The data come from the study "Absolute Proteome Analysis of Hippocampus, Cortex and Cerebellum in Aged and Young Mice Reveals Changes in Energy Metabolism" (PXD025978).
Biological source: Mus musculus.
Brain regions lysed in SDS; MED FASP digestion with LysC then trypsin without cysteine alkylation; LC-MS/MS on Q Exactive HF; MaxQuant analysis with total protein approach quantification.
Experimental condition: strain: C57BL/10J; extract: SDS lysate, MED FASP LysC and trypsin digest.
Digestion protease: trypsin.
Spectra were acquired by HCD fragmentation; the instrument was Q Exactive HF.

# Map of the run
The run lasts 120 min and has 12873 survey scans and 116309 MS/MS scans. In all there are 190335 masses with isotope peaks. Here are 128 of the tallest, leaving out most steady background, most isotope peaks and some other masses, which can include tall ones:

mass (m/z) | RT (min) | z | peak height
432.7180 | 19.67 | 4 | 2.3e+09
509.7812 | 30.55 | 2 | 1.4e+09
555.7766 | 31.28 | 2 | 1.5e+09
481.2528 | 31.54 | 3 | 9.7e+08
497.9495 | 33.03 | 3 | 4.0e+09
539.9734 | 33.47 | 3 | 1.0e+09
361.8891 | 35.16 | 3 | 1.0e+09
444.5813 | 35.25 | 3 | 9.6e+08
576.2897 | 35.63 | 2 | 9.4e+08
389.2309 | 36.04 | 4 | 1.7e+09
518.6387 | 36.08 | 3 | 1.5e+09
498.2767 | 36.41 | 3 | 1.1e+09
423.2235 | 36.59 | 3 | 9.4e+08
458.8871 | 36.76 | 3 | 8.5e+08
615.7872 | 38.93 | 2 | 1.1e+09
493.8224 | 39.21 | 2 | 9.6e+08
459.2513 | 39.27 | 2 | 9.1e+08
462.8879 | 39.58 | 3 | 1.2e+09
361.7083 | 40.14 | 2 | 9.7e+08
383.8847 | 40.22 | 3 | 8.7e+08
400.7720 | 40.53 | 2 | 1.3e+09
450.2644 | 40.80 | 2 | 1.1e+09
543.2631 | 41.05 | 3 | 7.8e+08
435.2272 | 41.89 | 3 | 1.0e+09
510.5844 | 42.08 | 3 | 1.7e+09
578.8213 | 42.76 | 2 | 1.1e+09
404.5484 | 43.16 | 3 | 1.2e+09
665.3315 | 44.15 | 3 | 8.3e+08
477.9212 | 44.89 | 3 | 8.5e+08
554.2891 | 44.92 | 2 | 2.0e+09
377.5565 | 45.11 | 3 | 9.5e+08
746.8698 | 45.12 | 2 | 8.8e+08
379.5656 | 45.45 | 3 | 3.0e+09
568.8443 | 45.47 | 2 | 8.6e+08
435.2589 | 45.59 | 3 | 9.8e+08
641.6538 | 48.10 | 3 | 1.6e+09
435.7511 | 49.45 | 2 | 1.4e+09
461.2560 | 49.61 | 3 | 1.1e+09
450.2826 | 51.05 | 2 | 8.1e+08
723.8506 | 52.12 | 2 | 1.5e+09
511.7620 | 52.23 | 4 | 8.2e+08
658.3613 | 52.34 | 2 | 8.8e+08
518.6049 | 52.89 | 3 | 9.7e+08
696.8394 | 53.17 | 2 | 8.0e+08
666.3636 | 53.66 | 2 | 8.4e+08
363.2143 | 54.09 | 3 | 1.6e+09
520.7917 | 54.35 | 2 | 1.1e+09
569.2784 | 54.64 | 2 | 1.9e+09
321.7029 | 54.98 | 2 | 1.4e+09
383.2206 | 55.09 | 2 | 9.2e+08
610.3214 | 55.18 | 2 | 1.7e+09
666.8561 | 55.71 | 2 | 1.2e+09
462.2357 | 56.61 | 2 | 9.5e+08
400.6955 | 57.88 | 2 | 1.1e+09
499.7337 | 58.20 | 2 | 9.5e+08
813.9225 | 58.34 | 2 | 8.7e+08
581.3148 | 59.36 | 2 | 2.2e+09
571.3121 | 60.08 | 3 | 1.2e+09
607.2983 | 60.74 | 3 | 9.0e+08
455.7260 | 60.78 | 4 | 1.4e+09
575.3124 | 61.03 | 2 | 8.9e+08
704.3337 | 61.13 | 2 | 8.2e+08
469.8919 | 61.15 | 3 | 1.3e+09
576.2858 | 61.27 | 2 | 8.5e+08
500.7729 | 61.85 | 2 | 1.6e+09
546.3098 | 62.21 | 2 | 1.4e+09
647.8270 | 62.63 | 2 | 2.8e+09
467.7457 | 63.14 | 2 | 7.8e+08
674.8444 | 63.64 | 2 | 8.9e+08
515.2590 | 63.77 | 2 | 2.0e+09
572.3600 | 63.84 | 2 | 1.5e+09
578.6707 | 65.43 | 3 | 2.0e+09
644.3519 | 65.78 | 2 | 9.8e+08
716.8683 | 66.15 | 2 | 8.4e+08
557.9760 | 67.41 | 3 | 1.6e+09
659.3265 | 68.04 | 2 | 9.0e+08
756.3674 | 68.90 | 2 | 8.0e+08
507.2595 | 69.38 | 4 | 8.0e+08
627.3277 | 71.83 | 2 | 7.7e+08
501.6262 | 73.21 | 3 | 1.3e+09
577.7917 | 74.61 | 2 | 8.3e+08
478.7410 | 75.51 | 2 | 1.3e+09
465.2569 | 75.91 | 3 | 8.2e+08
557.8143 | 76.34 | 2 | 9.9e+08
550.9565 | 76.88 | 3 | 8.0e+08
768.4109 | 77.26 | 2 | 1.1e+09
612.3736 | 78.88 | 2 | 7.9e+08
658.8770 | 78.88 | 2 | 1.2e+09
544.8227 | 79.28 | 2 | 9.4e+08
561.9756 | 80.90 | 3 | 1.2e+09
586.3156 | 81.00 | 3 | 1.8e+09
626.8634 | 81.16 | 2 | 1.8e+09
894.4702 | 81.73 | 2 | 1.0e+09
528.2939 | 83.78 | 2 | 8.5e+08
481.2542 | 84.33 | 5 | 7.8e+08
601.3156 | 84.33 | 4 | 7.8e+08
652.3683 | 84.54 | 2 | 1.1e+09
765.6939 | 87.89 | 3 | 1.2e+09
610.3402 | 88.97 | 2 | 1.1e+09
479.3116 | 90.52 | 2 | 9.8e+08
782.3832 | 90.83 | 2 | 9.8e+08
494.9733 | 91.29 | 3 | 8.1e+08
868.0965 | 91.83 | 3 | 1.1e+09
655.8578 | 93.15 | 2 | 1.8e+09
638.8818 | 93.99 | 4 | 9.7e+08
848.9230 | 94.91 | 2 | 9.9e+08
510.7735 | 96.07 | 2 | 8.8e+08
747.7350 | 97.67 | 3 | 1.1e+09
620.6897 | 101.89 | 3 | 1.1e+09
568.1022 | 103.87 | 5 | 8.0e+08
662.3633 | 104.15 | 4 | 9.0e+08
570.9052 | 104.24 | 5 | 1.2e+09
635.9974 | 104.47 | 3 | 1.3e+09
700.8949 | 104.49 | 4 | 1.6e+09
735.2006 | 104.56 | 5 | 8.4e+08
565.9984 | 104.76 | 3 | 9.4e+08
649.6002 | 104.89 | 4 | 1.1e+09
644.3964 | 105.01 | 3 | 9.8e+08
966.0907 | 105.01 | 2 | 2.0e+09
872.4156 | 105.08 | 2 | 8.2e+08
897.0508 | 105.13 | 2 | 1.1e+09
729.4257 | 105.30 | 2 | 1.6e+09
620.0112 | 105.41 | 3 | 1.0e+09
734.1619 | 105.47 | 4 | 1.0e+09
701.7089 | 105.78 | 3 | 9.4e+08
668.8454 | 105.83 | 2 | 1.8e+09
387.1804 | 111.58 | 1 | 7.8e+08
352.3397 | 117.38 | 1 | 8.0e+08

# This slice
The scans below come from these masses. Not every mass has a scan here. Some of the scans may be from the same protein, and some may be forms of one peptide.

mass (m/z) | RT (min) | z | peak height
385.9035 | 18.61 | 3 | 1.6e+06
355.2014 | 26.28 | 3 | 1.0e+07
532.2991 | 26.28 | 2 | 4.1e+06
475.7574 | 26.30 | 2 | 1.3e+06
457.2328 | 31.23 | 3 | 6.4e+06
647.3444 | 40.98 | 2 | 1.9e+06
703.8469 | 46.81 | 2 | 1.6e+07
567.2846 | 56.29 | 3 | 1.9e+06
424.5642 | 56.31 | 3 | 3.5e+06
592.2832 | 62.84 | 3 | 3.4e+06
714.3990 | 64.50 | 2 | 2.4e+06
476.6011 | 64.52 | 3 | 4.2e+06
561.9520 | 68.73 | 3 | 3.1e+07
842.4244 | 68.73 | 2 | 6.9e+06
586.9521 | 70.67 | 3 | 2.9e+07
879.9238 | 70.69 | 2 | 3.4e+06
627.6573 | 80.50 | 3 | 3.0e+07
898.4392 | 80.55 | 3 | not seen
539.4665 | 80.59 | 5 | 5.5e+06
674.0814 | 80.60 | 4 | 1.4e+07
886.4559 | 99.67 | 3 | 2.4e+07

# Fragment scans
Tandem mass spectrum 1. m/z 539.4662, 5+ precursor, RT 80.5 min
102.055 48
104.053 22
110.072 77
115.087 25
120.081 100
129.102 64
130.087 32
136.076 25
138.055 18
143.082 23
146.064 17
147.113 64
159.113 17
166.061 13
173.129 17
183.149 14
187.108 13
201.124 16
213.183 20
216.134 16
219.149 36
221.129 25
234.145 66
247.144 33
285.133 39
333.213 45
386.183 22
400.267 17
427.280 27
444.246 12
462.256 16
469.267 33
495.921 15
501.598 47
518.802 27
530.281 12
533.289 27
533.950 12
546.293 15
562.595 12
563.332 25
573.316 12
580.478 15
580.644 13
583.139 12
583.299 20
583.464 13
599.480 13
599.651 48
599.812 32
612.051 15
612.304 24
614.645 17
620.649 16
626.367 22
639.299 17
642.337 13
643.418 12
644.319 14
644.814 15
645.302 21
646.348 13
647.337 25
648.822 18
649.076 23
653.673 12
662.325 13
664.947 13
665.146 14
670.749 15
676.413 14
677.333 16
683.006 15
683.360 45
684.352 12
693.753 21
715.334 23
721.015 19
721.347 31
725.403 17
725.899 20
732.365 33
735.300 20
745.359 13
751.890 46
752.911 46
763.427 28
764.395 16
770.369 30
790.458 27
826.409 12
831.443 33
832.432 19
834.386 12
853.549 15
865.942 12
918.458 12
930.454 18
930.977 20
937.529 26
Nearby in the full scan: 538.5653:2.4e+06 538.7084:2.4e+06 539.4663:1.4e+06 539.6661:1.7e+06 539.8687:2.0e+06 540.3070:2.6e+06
Interpreted peaks:
  120.081 F immonium
  110.072 H immonium
  234.145 y2
  147.113 y1
  129.102 y1-H2O
  102.055 E immonium
  501.598 y13+++
  751.890 y13++
  333.213 y3
  683.360 y12++
  130.087 y1-NH3
  721.347 b18+++ isotope
  533.289 y5
  221.129 a2
  647.337 y6
  386.183 b3
  645.302 b16+++
  735.300 b6
  721.015 b18+++
  930.454 y16++
  620.649 y16+++
  216.134 y2-H2O
  462.256 y4
  683.006 b17+++
  653.673 y17+++
  865.942 y15++
  444.246 y4-H2O
  834.386 b7
Ranking:
1. TFHFDSVEDIHSRFQSLNAEVSK (prob. 99%)

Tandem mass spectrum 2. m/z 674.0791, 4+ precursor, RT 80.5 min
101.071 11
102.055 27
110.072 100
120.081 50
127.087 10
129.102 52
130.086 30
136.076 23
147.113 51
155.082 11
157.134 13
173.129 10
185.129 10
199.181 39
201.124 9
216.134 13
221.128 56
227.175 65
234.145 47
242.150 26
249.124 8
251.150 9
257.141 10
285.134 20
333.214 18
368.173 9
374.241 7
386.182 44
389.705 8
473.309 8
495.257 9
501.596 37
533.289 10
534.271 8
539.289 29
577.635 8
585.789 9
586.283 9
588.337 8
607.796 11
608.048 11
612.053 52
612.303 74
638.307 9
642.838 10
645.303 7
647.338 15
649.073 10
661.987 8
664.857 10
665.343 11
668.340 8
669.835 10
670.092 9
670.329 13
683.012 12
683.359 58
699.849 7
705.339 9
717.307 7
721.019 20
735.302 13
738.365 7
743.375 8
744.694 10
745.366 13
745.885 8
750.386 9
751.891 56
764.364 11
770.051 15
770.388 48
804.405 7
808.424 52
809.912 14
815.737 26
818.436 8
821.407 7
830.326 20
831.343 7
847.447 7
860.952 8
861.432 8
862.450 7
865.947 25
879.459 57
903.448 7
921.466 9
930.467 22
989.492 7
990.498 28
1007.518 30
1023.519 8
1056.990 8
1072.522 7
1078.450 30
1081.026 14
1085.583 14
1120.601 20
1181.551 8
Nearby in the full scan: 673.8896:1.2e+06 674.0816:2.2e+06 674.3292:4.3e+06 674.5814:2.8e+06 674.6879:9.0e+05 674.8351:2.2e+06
Same neutral mass as scan 1, in a different charge state and at about the same time. Recurring here: scan 1's y3, y5, y6, y12++, y13++, y13+++, y15++ and y16++.
Interpreted peaks:
  110.072 H immonium
  612.303 y21++++ isotope
  683.359 y12++
  751.891 y13++
  221.128 a2
  808.424 y14++
  612.053 y21++++
  129.102 y1-H2O
  147.113 y1
  120.081 F immonium
  234.145 y2
  386.182 b3
  501.596 y13+++
  1078.450 b9
  130.086 y1-NH3
  539.289 y14+++
  102.055 E immonium
  815.737 y21+++
  865.947 y15++
  930.467 y16++
  285.134 internal FH
  721.019 b18+++
  333.214 y3
  770.051 y20+++
  647.338 y6
  1081.026 b18++
  216.134 y2-H2O
  735.302 b6
  101.071 Q immonium
  744.694 b19+++
  257.141 internal FH-CO
  533.289 y5
  173.129 internal SL-CO
  669.835 p-NH3++++
  670.092 p-NH3++++ isotope
  201.124 internal SL
  368.173 b3-H2O
  251.150 internal IH
  921.466 y16-H2O++
  1023.519 y18++
  249.124 b2
  743.375 y13-NH3++
  577.635 y15+++
  1072.522 y19-NH3++
  645.303 b16+++
  847.447 y8
  717.307 b6-H2O
Ranking:
1. TFHFDSVEDIHSRFQSLNAEVSK (prob. 99%)
Further peaks fit a co-eluting peptide: LLIQAGYDVNIK (2+, m/z 673.89): b2 227.175, y3 374.241, y4 473.309, y5 588.337, y8 879.459, y9 1007.518, y10 1120.601

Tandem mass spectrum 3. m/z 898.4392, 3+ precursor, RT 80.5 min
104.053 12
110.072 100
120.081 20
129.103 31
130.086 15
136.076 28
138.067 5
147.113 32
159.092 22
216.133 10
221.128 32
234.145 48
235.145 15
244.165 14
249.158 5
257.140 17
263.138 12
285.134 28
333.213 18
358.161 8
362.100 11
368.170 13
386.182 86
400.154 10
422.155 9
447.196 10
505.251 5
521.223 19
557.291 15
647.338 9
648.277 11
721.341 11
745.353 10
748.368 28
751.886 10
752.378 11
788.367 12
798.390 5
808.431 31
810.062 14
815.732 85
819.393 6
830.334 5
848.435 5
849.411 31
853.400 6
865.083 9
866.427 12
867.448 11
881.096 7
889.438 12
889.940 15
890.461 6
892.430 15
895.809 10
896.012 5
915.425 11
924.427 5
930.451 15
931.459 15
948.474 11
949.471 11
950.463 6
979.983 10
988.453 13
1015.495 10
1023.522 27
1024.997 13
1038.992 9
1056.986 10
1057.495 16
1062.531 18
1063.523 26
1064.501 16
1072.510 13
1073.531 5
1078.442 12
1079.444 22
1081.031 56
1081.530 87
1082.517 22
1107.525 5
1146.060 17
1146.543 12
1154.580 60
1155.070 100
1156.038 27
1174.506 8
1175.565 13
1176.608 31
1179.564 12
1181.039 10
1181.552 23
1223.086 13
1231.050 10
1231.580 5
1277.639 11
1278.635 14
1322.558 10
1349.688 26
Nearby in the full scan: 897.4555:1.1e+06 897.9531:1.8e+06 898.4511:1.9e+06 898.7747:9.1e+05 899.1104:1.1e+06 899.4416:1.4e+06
Same neutral mass as scan 1, in a different charge state and at about the same time. Shared peaks include that scan's b3, y1, y2, y3, y6, y13++ and y16++.
Interpreted peaks:
  110.072 H immonium
  1081.530 y19++ isotope
  386.182 b3
  815.732 y21+++
  1154.580 y20++
  1081.031 y19++
  234.145 y2
  147.113 y1
  221.128 a2
  129.103 y1-H2O
  808.431 y14++
  1023.522 y18++
  120.081 F immonium
  333.213 y3
  1146.060 y20-NH3++
  892.430 p-H2O+++
  130.086 y1-NH3
  930.451 y16++
  1223.086 y21++
  368.170 b3-H2O
  1072.510 b18-NH3++
  1078.442 b9
  648.277 b5
  915.425 b15-NH3++
  1181.039 b20++
  751.886 y13++
  979.983 y17++
  216.133 y2-H2O
  647.338 y6
  358.161 internal EDI
  1107.525 b19-H2O++
Ranking:
1. TFHFDSVEDIHSRFQSLNAEVSK (prob. 99%)

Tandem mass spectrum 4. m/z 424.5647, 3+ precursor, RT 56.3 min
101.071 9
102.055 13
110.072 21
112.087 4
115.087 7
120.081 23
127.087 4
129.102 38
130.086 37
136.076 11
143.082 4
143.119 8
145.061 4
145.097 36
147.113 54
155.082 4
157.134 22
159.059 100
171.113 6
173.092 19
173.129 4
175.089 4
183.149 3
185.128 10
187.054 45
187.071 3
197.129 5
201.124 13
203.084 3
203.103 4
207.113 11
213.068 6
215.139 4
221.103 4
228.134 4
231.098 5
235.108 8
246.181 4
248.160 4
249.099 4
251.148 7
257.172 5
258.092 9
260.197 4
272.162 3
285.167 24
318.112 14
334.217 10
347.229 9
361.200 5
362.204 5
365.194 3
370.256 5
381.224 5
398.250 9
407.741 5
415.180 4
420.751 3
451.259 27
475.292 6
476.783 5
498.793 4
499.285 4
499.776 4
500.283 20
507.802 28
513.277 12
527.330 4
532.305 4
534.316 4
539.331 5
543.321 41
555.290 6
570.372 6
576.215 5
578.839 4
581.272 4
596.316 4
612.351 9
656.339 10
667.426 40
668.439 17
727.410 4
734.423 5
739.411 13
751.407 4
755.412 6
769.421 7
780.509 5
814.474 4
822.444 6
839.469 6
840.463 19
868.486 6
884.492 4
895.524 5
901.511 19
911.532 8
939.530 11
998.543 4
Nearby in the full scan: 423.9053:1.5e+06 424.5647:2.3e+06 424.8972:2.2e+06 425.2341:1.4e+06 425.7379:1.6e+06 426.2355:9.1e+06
Interpreted peaks:
  147.113 y1
  543.321 y11++
  129.102 y1-H2O
  130.086 y1-NH3
  507.802 y10++
  451.259 y9++
  901.511 y9
  840.463 b9
  102.055 E immonium
  939.530 b10
  911.532 a10
  769.421 b8
  822.444 b9-H2O
  578.839 y12++
  498.793 y10-H2O++
  499.285 y10-NH3++
  534.316 y11-H2O++
  751.407 b8-H2O
  884.492 y9-NH3
  187.071 b2
Ranking:
1. DAALVVAEAVADK (prob. 80%)

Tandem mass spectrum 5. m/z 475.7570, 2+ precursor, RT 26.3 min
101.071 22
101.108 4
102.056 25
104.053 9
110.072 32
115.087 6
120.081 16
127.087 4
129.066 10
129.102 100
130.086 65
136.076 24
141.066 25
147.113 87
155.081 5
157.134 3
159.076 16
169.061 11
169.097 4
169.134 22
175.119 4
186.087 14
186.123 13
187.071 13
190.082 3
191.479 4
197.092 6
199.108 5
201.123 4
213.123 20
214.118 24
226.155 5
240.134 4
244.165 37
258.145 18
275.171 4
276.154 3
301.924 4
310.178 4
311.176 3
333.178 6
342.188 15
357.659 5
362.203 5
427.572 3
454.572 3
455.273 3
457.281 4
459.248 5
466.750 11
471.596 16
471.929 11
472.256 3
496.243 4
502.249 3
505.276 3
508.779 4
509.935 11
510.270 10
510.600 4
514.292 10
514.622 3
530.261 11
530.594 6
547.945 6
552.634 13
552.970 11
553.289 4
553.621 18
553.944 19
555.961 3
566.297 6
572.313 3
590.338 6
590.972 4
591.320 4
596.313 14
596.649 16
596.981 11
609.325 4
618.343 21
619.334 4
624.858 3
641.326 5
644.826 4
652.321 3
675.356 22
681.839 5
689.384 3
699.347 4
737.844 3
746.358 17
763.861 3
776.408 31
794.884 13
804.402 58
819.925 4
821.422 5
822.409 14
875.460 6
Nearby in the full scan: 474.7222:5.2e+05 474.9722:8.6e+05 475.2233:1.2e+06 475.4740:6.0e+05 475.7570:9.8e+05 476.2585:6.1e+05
Interpreted peaks:
  129.102 y1-H2O
  147.113 y1
  130.086 y1-NH3
  804.402 b7
  776.408 a7
  102.056 E immonium
  136.076 Y immonium
  675.356 b6
  618.343 b5
  258.145 y2-H2O
  342.188 b3
  186.087 b2
  169.061 b2-NH3
  466.750 p-H2O++
  333.178 y3
  590.338 a5
  609.325 y5
  101.108 K immonium
  496.243 y4
  591.320 y5-H2O
  276.154 y2
  455.273 b4
Ranking:
1. ANRLYGEK (prob. 90%)
2. ANRIYGEK (prob. 10%)
These differ only by I and L, which have the same mass.

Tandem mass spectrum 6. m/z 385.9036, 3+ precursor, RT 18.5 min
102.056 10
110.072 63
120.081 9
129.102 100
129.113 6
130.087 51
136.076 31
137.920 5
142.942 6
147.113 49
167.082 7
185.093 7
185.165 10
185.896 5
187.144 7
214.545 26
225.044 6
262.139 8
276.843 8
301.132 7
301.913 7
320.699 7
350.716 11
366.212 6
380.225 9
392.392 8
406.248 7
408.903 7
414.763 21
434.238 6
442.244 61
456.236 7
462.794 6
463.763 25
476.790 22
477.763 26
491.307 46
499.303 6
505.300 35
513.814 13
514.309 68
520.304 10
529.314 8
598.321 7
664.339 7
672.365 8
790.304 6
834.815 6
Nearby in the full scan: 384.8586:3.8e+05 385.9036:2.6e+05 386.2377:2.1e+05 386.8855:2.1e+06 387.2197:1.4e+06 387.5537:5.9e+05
Interpreted peaks: -
Ranking: no confident match

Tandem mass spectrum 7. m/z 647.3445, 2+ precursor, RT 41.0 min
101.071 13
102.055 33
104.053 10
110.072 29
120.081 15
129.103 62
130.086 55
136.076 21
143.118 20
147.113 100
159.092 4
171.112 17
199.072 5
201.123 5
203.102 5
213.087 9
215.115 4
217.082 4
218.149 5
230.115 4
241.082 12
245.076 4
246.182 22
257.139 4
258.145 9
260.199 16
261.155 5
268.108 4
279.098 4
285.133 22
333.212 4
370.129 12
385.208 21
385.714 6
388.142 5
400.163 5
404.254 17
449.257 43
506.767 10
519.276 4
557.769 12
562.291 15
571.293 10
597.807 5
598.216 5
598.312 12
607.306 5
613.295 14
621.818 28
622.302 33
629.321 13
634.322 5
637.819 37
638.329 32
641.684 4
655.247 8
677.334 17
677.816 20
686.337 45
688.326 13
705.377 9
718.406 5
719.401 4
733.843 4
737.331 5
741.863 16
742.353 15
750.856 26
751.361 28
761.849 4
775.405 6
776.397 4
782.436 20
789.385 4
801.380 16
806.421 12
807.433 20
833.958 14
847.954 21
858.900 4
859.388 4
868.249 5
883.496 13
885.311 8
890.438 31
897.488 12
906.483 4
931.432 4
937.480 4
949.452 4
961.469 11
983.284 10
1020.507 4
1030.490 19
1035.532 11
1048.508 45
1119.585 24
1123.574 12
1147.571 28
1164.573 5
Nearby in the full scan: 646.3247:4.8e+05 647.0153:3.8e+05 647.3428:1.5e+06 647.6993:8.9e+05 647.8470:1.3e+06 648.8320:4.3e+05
Interpreted peaks:
  147.113 y1
  129.103 y1-H2O
  130.086 y1-NH3
  1048.508 b10
  638.329 p-H2O++
  890.438 b8
  1147.571 b11
  1119.585 a11
  246.182 y2
  143.118 a2
  1030.490 b10-H2O
  171.112 b2
  404.254 y4
  562.291 y10++
  120.081 F immonium
  1123.574 y10
  961.469 b9
  258.145 b3
  775.405 b7
  597.807 y11++
  937.480 y8
  519.276 y5
  333.212 y3
  1020.507 a10
Ranking:
1. VASVFRDDASVK (prob. 98%)

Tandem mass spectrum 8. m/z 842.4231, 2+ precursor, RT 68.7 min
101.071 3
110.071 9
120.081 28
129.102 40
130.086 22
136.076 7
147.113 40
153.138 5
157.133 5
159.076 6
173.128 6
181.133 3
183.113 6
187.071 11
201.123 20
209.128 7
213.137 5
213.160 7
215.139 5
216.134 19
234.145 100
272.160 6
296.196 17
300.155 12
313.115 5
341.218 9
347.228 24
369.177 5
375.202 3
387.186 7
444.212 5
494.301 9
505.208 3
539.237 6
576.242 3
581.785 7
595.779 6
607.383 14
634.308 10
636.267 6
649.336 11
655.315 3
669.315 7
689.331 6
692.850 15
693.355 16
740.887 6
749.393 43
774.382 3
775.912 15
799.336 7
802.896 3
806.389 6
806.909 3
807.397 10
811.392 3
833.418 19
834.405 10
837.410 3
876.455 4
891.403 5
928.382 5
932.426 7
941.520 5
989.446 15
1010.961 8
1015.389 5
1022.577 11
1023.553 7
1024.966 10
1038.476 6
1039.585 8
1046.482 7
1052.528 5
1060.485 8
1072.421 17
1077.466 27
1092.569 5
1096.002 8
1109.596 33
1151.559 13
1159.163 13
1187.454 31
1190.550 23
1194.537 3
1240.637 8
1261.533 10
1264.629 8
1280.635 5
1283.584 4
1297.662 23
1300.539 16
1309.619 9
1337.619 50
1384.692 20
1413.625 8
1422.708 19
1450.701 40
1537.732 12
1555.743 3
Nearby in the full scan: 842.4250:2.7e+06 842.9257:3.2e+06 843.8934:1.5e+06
Interpreted peaks:
  234.145 y2
  1337.619 b13
  749.393 y14++
  1450.701 b14
  147.113 y1
  129.102 y1-H2O
  1109.596 y10
  120.081 F immonium
  1077.466 b11
  347.228 y3
  1297.662 y12
  1190.550 b12
  130.086 y1-NH3
  201.123 internal LS
  1384.692 y13
  1422.708 a14
  216.134 y2-H2O
  833.418 p-H2O++
  693.355 y13++ isotope
  692.850 y13++
  607.383 y5
  1537.732 b15
  300.155 b3
  1022.577 y9
  649.336 y12++
  187.071 b2
  494.301 y4
  1309.619 a13
  1240.637 y11
  387.186 b4
  669.315 b13++
  740.887 y14-NH3++
  595.779 b12++
  159.076 a2
  183.113 internal LS-H2O
  272.160 a3
  173.128 internal LS-CO
  539.237 b11++
  1280.635 y12-NH3
  444.212 b5
  369.177 b4-H2O
  1092.569 y10-NH3
  806.909 y15++
Ranking:
1. ADLSGMSGSRDLFISK (prob. 99%)

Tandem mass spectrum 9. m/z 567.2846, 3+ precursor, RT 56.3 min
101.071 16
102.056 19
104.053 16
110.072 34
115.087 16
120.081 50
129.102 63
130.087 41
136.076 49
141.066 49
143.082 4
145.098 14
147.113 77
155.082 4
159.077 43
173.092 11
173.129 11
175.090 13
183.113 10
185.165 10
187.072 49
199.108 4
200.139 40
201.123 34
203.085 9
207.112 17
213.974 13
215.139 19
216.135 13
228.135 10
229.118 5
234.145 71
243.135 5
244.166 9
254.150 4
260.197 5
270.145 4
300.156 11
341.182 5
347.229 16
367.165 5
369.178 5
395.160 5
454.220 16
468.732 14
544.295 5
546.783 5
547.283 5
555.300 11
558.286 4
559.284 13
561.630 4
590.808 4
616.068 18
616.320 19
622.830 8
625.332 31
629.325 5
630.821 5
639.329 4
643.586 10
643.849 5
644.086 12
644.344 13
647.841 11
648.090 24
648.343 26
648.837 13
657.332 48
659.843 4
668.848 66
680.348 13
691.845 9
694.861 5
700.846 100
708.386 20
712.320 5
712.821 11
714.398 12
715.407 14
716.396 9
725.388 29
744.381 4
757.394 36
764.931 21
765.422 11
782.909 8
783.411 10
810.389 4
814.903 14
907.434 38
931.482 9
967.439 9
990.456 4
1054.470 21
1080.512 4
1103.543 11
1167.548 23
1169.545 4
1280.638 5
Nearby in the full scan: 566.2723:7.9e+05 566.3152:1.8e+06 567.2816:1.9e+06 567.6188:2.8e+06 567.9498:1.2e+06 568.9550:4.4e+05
Compared with scan 8, this peptide measures about 16.00 Da heavier. Shared peaks include scan 8's b2, b3, y1, y2 and y3. Shifted by that mass, divided by the ion's charge: that scan's y12++ to 657.332, y13++ to 700.846, y14++ to 757.394, y15++ to 814.903.
Interpreted peaks:
  700.846 y13++
  147.113 y1
  234.145 y2
  668.848 y13-CH4SO++
  129.102 y1-H2O
  120.081 F immonium
  187.072 b2
  657.332 y12++
  159.077 a2
  130.087 y1-NH3
  757.394 y14++
  625.332 y12-CH4SO++
  725.388 y14-CH4SO++
  104.053 M immonium
  347.229 y3
  814.903 y15++
  216.135 y2-H2O
  555.300 y10++
  300.156 b3
  691.845 y13-H2O++
  369.178 b4-H2O
  547.283 y10-NH3++ isotope
  546.783 y10-NH3++
Ranking:
1. ADLSGM(+15.99)SGSRDLFISK (prob. 99%)

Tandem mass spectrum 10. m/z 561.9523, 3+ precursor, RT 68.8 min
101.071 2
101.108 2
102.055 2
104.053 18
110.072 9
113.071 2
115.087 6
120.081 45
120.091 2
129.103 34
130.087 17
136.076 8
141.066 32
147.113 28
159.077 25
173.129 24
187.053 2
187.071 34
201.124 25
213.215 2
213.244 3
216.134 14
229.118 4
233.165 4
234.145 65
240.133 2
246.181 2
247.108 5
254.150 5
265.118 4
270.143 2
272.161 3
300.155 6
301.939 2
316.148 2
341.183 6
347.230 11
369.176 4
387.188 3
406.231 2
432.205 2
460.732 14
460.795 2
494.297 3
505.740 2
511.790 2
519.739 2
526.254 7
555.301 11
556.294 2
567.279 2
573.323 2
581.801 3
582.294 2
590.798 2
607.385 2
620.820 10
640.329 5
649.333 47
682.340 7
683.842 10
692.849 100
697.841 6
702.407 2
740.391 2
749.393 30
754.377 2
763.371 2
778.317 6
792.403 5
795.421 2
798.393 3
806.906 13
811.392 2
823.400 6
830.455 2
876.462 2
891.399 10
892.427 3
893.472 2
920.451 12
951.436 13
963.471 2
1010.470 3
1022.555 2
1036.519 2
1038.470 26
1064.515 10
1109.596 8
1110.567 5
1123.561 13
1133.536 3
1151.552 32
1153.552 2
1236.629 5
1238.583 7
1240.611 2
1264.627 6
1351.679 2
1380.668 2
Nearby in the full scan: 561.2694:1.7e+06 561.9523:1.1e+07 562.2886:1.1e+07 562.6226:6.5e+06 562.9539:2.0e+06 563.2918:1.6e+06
The same neutral mass as scan 8, in a different charge state and at about the same time. Recurring here: that scan's y4, y5, y9, y10, y12++, y13++, y14++ and y15++.
Interpreted peaks:
  692.849 y13++
  234.145 y2
  649.333 y12++
  120.081 F immonium
  129.103 y1-H2O
  187.071 b2
  749.393 y14++
  147.113 y1
  201.124 internal LS
  159.077 a2
  173.129 internal LS-CO
  104.053 M immonium
  130.087 y1-NH3
  216.134 y2-H2O
  806.906 y15++
  555.301 y10++
  347.230 y3
  620.820 y11++
  683.842 y13-H2O++
  1109.596 y10
  300.155 b3
  640.329 y12-H2O++
  229.118 internal DL
  369.176 b4-H2O
  798.393 y15-NH3++
  387.188 b4
  494.297 y4
  272.161 a3
  740.391 y14-H2O++
  511.790 y9++
  607.385 y5
  1022.555 y9
  101.108 K immonium
  316.148 internal DLS
Ranking:
1. ADLSGMSGSRDLFISK (prob. 99%)

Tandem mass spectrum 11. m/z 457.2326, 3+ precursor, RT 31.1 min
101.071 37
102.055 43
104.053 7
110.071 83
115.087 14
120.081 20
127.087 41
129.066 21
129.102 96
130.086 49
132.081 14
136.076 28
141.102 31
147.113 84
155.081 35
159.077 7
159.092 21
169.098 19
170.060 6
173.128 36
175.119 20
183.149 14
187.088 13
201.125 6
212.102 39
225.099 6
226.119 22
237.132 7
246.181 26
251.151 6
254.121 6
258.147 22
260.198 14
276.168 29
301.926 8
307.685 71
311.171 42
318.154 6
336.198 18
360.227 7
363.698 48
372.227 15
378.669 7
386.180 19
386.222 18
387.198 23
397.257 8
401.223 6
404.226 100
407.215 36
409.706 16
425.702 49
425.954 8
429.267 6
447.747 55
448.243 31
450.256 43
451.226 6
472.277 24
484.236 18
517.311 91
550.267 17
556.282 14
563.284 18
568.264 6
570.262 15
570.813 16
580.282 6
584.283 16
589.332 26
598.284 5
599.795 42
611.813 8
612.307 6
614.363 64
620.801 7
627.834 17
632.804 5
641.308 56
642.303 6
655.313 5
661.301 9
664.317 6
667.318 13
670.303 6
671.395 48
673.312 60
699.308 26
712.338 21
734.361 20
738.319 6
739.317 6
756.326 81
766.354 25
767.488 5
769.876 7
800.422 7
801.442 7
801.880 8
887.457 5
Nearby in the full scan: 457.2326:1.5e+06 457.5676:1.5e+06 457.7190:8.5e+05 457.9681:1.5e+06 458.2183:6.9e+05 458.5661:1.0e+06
Interpreted peaks: -
Ranking: unassigned

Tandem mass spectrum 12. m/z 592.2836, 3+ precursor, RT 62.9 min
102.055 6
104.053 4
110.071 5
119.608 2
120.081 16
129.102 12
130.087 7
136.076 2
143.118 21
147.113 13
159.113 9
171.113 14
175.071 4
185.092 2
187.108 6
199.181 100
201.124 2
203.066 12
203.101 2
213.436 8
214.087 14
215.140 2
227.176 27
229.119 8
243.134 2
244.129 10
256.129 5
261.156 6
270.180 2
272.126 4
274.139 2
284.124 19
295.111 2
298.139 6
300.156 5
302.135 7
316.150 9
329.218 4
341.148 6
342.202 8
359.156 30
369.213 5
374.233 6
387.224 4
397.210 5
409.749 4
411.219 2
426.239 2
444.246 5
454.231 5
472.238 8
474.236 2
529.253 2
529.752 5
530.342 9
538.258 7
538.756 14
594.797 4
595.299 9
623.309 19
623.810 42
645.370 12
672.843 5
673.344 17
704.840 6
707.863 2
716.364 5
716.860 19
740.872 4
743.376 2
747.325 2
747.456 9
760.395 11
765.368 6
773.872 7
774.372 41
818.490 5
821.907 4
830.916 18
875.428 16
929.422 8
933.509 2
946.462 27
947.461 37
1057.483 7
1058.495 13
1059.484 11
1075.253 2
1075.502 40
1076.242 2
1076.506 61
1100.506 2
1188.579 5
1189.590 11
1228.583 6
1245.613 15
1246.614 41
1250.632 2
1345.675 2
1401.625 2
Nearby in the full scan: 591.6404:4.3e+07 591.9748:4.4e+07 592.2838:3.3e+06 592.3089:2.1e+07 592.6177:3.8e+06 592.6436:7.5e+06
Interpreted peaks:
  120.081 F immonium
  147.113 y1
  129.102 y1-H2O
  747.456 y6
  130.087 y1-NH3
  374.233 y6++
  102.055 E immonium
  818.490 y7
  740.872 y13++
  409.749 y7++
  104.053 M immonium
  329.218 y3-H2O
  933.509 y8
  295.111 b2
  1250.632 y11
Ranking:
1. FM(+15.99)TEDTTDAPFRLSK (prob. 90%)

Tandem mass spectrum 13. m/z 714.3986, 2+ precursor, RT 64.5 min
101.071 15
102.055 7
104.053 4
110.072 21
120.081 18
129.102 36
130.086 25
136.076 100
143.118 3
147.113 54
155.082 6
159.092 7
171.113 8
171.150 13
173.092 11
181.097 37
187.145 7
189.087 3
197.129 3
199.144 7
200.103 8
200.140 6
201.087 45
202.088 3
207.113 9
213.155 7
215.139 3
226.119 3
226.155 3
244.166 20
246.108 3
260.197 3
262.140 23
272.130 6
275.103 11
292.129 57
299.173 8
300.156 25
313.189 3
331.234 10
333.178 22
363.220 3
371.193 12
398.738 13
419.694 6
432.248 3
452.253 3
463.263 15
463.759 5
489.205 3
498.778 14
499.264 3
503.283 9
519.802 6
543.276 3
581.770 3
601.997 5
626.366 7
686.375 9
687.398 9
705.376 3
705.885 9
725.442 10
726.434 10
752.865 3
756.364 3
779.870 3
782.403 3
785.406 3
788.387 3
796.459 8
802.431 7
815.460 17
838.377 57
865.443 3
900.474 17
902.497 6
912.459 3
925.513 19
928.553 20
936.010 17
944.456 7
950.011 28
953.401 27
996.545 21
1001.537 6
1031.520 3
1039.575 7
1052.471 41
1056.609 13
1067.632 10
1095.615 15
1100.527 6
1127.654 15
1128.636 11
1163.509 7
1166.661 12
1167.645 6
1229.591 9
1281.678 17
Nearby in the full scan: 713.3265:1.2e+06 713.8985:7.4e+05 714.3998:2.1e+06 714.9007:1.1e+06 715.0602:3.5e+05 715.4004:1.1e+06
Interpreted peaks:
  147.113 y1
  129.102 y1-H2O
  130.086 y1-NH3
  300.156 internal VAE
  262.140 y2
  333.178 y3
  996.545 b10
  925.513 b9
  1281.678 b13
  1095.615 b11
  463.263 b9++
  498.778 b10++
  398.738 b8++
  371.193 internal DAAL
  1166.661 b12
  725.442 b7
  503.283 y5
  705.885 p-NH3++
  796.459 b8
  626.366 b6
  102.055 E immonium
  802.431 y8
  272.130 b2
  363.220 b7++
  785.406 y8-NH3
  432.248 y4
Ranking:
1. RDAALVVAEAVADK (prob. 99%)

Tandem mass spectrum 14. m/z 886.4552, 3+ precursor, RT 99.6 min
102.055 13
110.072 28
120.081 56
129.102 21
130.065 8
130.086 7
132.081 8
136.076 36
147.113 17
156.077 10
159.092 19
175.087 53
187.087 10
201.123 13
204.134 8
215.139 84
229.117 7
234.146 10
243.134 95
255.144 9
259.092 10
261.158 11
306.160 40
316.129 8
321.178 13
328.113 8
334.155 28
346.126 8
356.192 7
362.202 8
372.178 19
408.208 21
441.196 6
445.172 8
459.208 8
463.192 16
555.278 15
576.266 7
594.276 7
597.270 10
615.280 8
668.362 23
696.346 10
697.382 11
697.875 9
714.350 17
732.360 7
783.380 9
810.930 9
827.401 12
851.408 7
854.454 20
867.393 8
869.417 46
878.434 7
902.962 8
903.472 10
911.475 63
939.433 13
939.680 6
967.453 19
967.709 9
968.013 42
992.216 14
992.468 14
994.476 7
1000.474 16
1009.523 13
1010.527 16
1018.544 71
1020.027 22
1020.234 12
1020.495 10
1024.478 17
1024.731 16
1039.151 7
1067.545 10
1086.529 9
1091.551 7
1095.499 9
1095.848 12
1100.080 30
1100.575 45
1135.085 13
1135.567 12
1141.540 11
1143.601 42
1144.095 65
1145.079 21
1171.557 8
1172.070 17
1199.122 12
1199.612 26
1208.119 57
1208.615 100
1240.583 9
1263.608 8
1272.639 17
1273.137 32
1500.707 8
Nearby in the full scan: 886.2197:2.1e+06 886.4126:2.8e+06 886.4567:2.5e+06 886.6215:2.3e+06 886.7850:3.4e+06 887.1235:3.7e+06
Interpreted peaks:
  1208.615 y22++ isotope
  243.134 b2
  215.139 a2
  1018.544 y19++
  1144.095 y21++ isotope
  911.475 y17++
  1208.119 y22++
  120.081 F immonium
  1100.575 y20++ isotope
  1143.601 y21++
  968.013 y18++
  136.076 Y immonium
  1273.137 y23++ isotope
  1100.080 y20++
  1199.612 y22-NH3++
  668.362 y6
  129.102 y1-H2O
  408.208 y4
  854.454 y16++
  372.178 b3
  1272.639 y23++
  147.113 y1
  1010.527 y9
  555.278 y5
  1009.523 y19-H2O++
  102.055 E immonium
  1135.085 y21-NH3++
  201.123 internal DL-CO
  321.178 y3
  1199.122 y22-H2O++
  261.158 internal LF
  697.382 y13++
  259.092 internal EE
  234.146 y2
  1067.545 y10
  903.472 y17-NH3++ isotope
  810.930 y15++
  783.380 y7
  459.208 b4
  902.962 y17-NH3++
  328.113 internal EES-H2O
  1263.608 y23-H2O++
  346.126 internal EES
  1091.551 y20-NH3++
  229.117 internal DL
  130.086 y1-NH3
  441.196 b4-H2O
Ranking:
1. IEESYTLNSNLGRLGVQDLFSSSK (prob. 99%)

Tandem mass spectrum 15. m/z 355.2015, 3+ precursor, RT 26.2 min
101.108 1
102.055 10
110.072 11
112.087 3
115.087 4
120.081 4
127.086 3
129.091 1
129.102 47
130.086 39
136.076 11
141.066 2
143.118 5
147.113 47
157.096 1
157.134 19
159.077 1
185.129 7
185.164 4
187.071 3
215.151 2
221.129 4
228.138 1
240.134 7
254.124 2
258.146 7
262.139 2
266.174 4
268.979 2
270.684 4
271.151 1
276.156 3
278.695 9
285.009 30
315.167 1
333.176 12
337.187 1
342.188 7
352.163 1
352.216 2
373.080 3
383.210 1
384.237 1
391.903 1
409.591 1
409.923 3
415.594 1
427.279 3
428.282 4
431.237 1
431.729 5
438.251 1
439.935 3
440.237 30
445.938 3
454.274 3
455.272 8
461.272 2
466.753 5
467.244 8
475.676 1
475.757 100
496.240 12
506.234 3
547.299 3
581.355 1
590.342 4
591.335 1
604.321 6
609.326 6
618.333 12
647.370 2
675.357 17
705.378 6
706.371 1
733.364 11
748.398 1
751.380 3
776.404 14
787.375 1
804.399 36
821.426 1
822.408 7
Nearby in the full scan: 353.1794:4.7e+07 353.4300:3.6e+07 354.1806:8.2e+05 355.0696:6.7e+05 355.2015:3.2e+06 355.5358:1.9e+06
Relative to scan 5, this peptide measures about 113.08 Da heavier. The two peak together, so the shorter may have broken off the longer in the ion source. Recurring here: that scan's y1, y2, y3, y4 and y5. Moved by the same mass: that scan's b3 to 455.272 (b4 here).
Interpreted peaks:
  475.757 y8++
  129.102 y1-H2O
  147.113 y1
  130.086 y1-NH3
  440.237 y7++
  157.134 a2
  496.240 y4
  333.176 y3
  136.076 Y immonium
  102.055 E immonium
  455.272 b4
  467.244 y8-NH3++
  258.146 y2-H2O
  342.188 internal ANR
  185.129 b2
  609.326 y5
  466.753 y8-H2O++
  431.729 y7-NH3++
  276.156 y2
  112.087 R-NH3 immonium
  427.279 a4
  547.299 internal NRLY
  187.071 internal GE
  101.108 K immonium
  159.077 internal GE-CO
  748.398 y6-NH3
  315.167 y3-H2O
  228.138 b4++
  438.251 b4-NH3
  384.237 internal NRL
  431.237 y7-H2O++
  271.151 internal NR
Ranking:
1. LANRLYGEK (prob. 99%)

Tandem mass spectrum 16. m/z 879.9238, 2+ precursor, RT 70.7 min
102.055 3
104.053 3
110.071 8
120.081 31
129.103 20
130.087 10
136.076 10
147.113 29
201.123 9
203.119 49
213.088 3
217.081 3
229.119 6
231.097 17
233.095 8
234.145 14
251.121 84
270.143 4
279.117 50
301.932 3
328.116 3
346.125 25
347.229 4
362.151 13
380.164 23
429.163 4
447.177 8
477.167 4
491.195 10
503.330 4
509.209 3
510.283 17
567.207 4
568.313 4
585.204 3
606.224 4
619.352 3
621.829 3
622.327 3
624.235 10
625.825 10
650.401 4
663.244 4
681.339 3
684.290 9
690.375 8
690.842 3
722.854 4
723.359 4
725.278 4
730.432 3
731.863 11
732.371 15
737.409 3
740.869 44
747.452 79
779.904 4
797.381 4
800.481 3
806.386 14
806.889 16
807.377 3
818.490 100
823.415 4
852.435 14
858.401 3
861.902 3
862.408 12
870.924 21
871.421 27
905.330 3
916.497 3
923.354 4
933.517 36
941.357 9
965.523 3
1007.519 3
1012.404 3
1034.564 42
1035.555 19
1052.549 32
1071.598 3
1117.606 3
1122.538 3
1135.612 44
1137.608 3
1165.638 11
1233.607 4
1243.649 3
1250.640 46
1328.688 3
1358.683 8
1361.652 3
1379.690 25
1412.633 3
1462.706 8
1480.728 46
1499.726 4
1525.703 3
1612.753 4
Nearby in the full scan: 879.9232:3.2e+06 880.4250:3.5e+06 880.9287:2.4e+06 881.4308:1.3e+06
Compared with scan 12, the neutral mass is about 16.00 Da lighter. Shared peaks include scan 12's y1, y6, y7, y8, y11 and y13++. Moved by the same mass: that scan's b2 to 279.117.
Interpreted peaks:
  818.490 y7
  251.121 a2
  747.452 y6
  279.117 b2
  1480.728 y13
  1250.640 y11
  1135.612 y10
  740.869 y13++
  1034.564 y9
  933.517 y8
  120.081 F immonium
  147.113 y1
  871.421 p-H2O++ isotope
  346.125 internal TED
  1379.690 y12
  380.164 b3
  870.924 p-H2O++
  129.103 y1-H2O
  231.097 internal TE
  806.889 y14++ isotope
  732.371 y13-H2O++ isotope
  806.386 y14++
  234.145 y2
  362.151 b3-H2O
  731.863 y13-H2O++
  491.195 b4-H2O
  625.825 y11++
  130.087 y1-NH3
  624.235 b5
  941.357 b8
  201.123 internal LS
  233.095 internal MT
  503.330 y4
  347.229 y3
  725.278 b6
  477.167 internal MTED
  1233.607 y11-NH3
  568.313 y10++
  650.401 y5
  797.381 y14-H2O++
  923.354 b8-H2O
  606.224 b5-H2O
  916.497 y8-NH3
  213.088 internal TE-H2O
  509.209 b4
  681.339 y12-H2O++
  1525.703 b13
  800.481 y7-H2O
  217.081 internal DT
  104.053 M immonium
  730.432 y6-NH3
  328.116 internal TED-H2O
  102.055 E immonium
  1117.606 y10-H2O
Ranking:
1. FMTEDTTDAPFRLSK (prob. 99%)

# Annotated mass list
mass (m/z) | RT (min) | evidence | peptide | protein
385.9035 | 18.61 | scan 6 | unlabelled | -
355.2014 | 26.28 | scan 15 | LANRLYGEK | Serpinb1a (or a close relative)
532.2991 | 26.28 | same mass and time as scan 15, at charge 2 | LANRLYGEK | Serpinb1a (or a close relative)
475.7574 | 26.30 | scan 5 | ANRLYGEK | Serpinb1a (or a close relative)
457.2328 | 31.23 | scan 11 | unlabelled | -
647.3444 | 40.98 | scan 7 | VASVFRDDASVK | Rangap1
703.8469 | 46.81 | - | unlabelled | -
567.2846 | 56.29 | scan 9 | ADLSGM(+15.99)SGSRDLFISK | Serpinb1a (or a close relative)
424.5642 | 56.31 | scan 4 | DAALVVAEAVADK (uncertain) | Rangap1, if the peptide is right
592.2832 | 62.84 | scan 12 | FM(+15.99)TEDTTDAPFRLSK | Serpinb1a
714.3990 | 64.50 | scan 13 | RDAALVVAEAVADK | Rangap1
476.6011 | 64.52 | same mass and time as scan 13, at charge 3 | RDAALVVAEAVADK | Rangap1
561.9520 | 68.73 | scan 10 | ADLSGMSGSRDLFISK | Serpinb1a (or a close relative)
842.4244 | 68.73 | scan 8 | ADLSGMSGSRDLFISK | Serpinb1a (or a close relative)
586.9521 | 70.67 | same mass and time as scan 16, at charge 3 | FMTEDTTDAPFRLSK | Serpinb1a
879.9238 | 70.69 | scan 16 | FMTEDTTDAPFRLSK | Serpinb1a
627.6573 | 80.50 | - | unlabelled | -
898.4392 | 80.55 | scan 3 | TFHFDSVEDIHSRFQSLNAEVSK | Serpinb1a
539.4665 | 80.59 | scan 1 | TFHFDSVEDIHSRFQSLNAEVSK | Serpinb1a
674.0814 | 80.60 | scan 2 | TFHFDSVEDIHSRFQSLNAEVSK | Serpinb1a
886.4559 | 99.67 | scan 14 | IEESYTLNSNLGRLGVQDLFSSSK | Serpinb1a

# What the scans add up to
- Scans 1, 2, 3, 5, 8, 9, 10, 12, 14, 15 and 16: 6 peptides of Leukocyte elastase inhibitor A (Serpinb1a, Q9D154). These scans cover residues 57-79, 88-96, 175-189 and 278-317 of its 379 residues. 3 of the peptides could also come from a close relative.
- Scans 7 and 13: 2 peptides of Ran GTPase-activating protein 1 (Rangap1, P46061). These scans cover residues 307-320 and 478-489 of its 589 residues. Scan 4 may belong here too.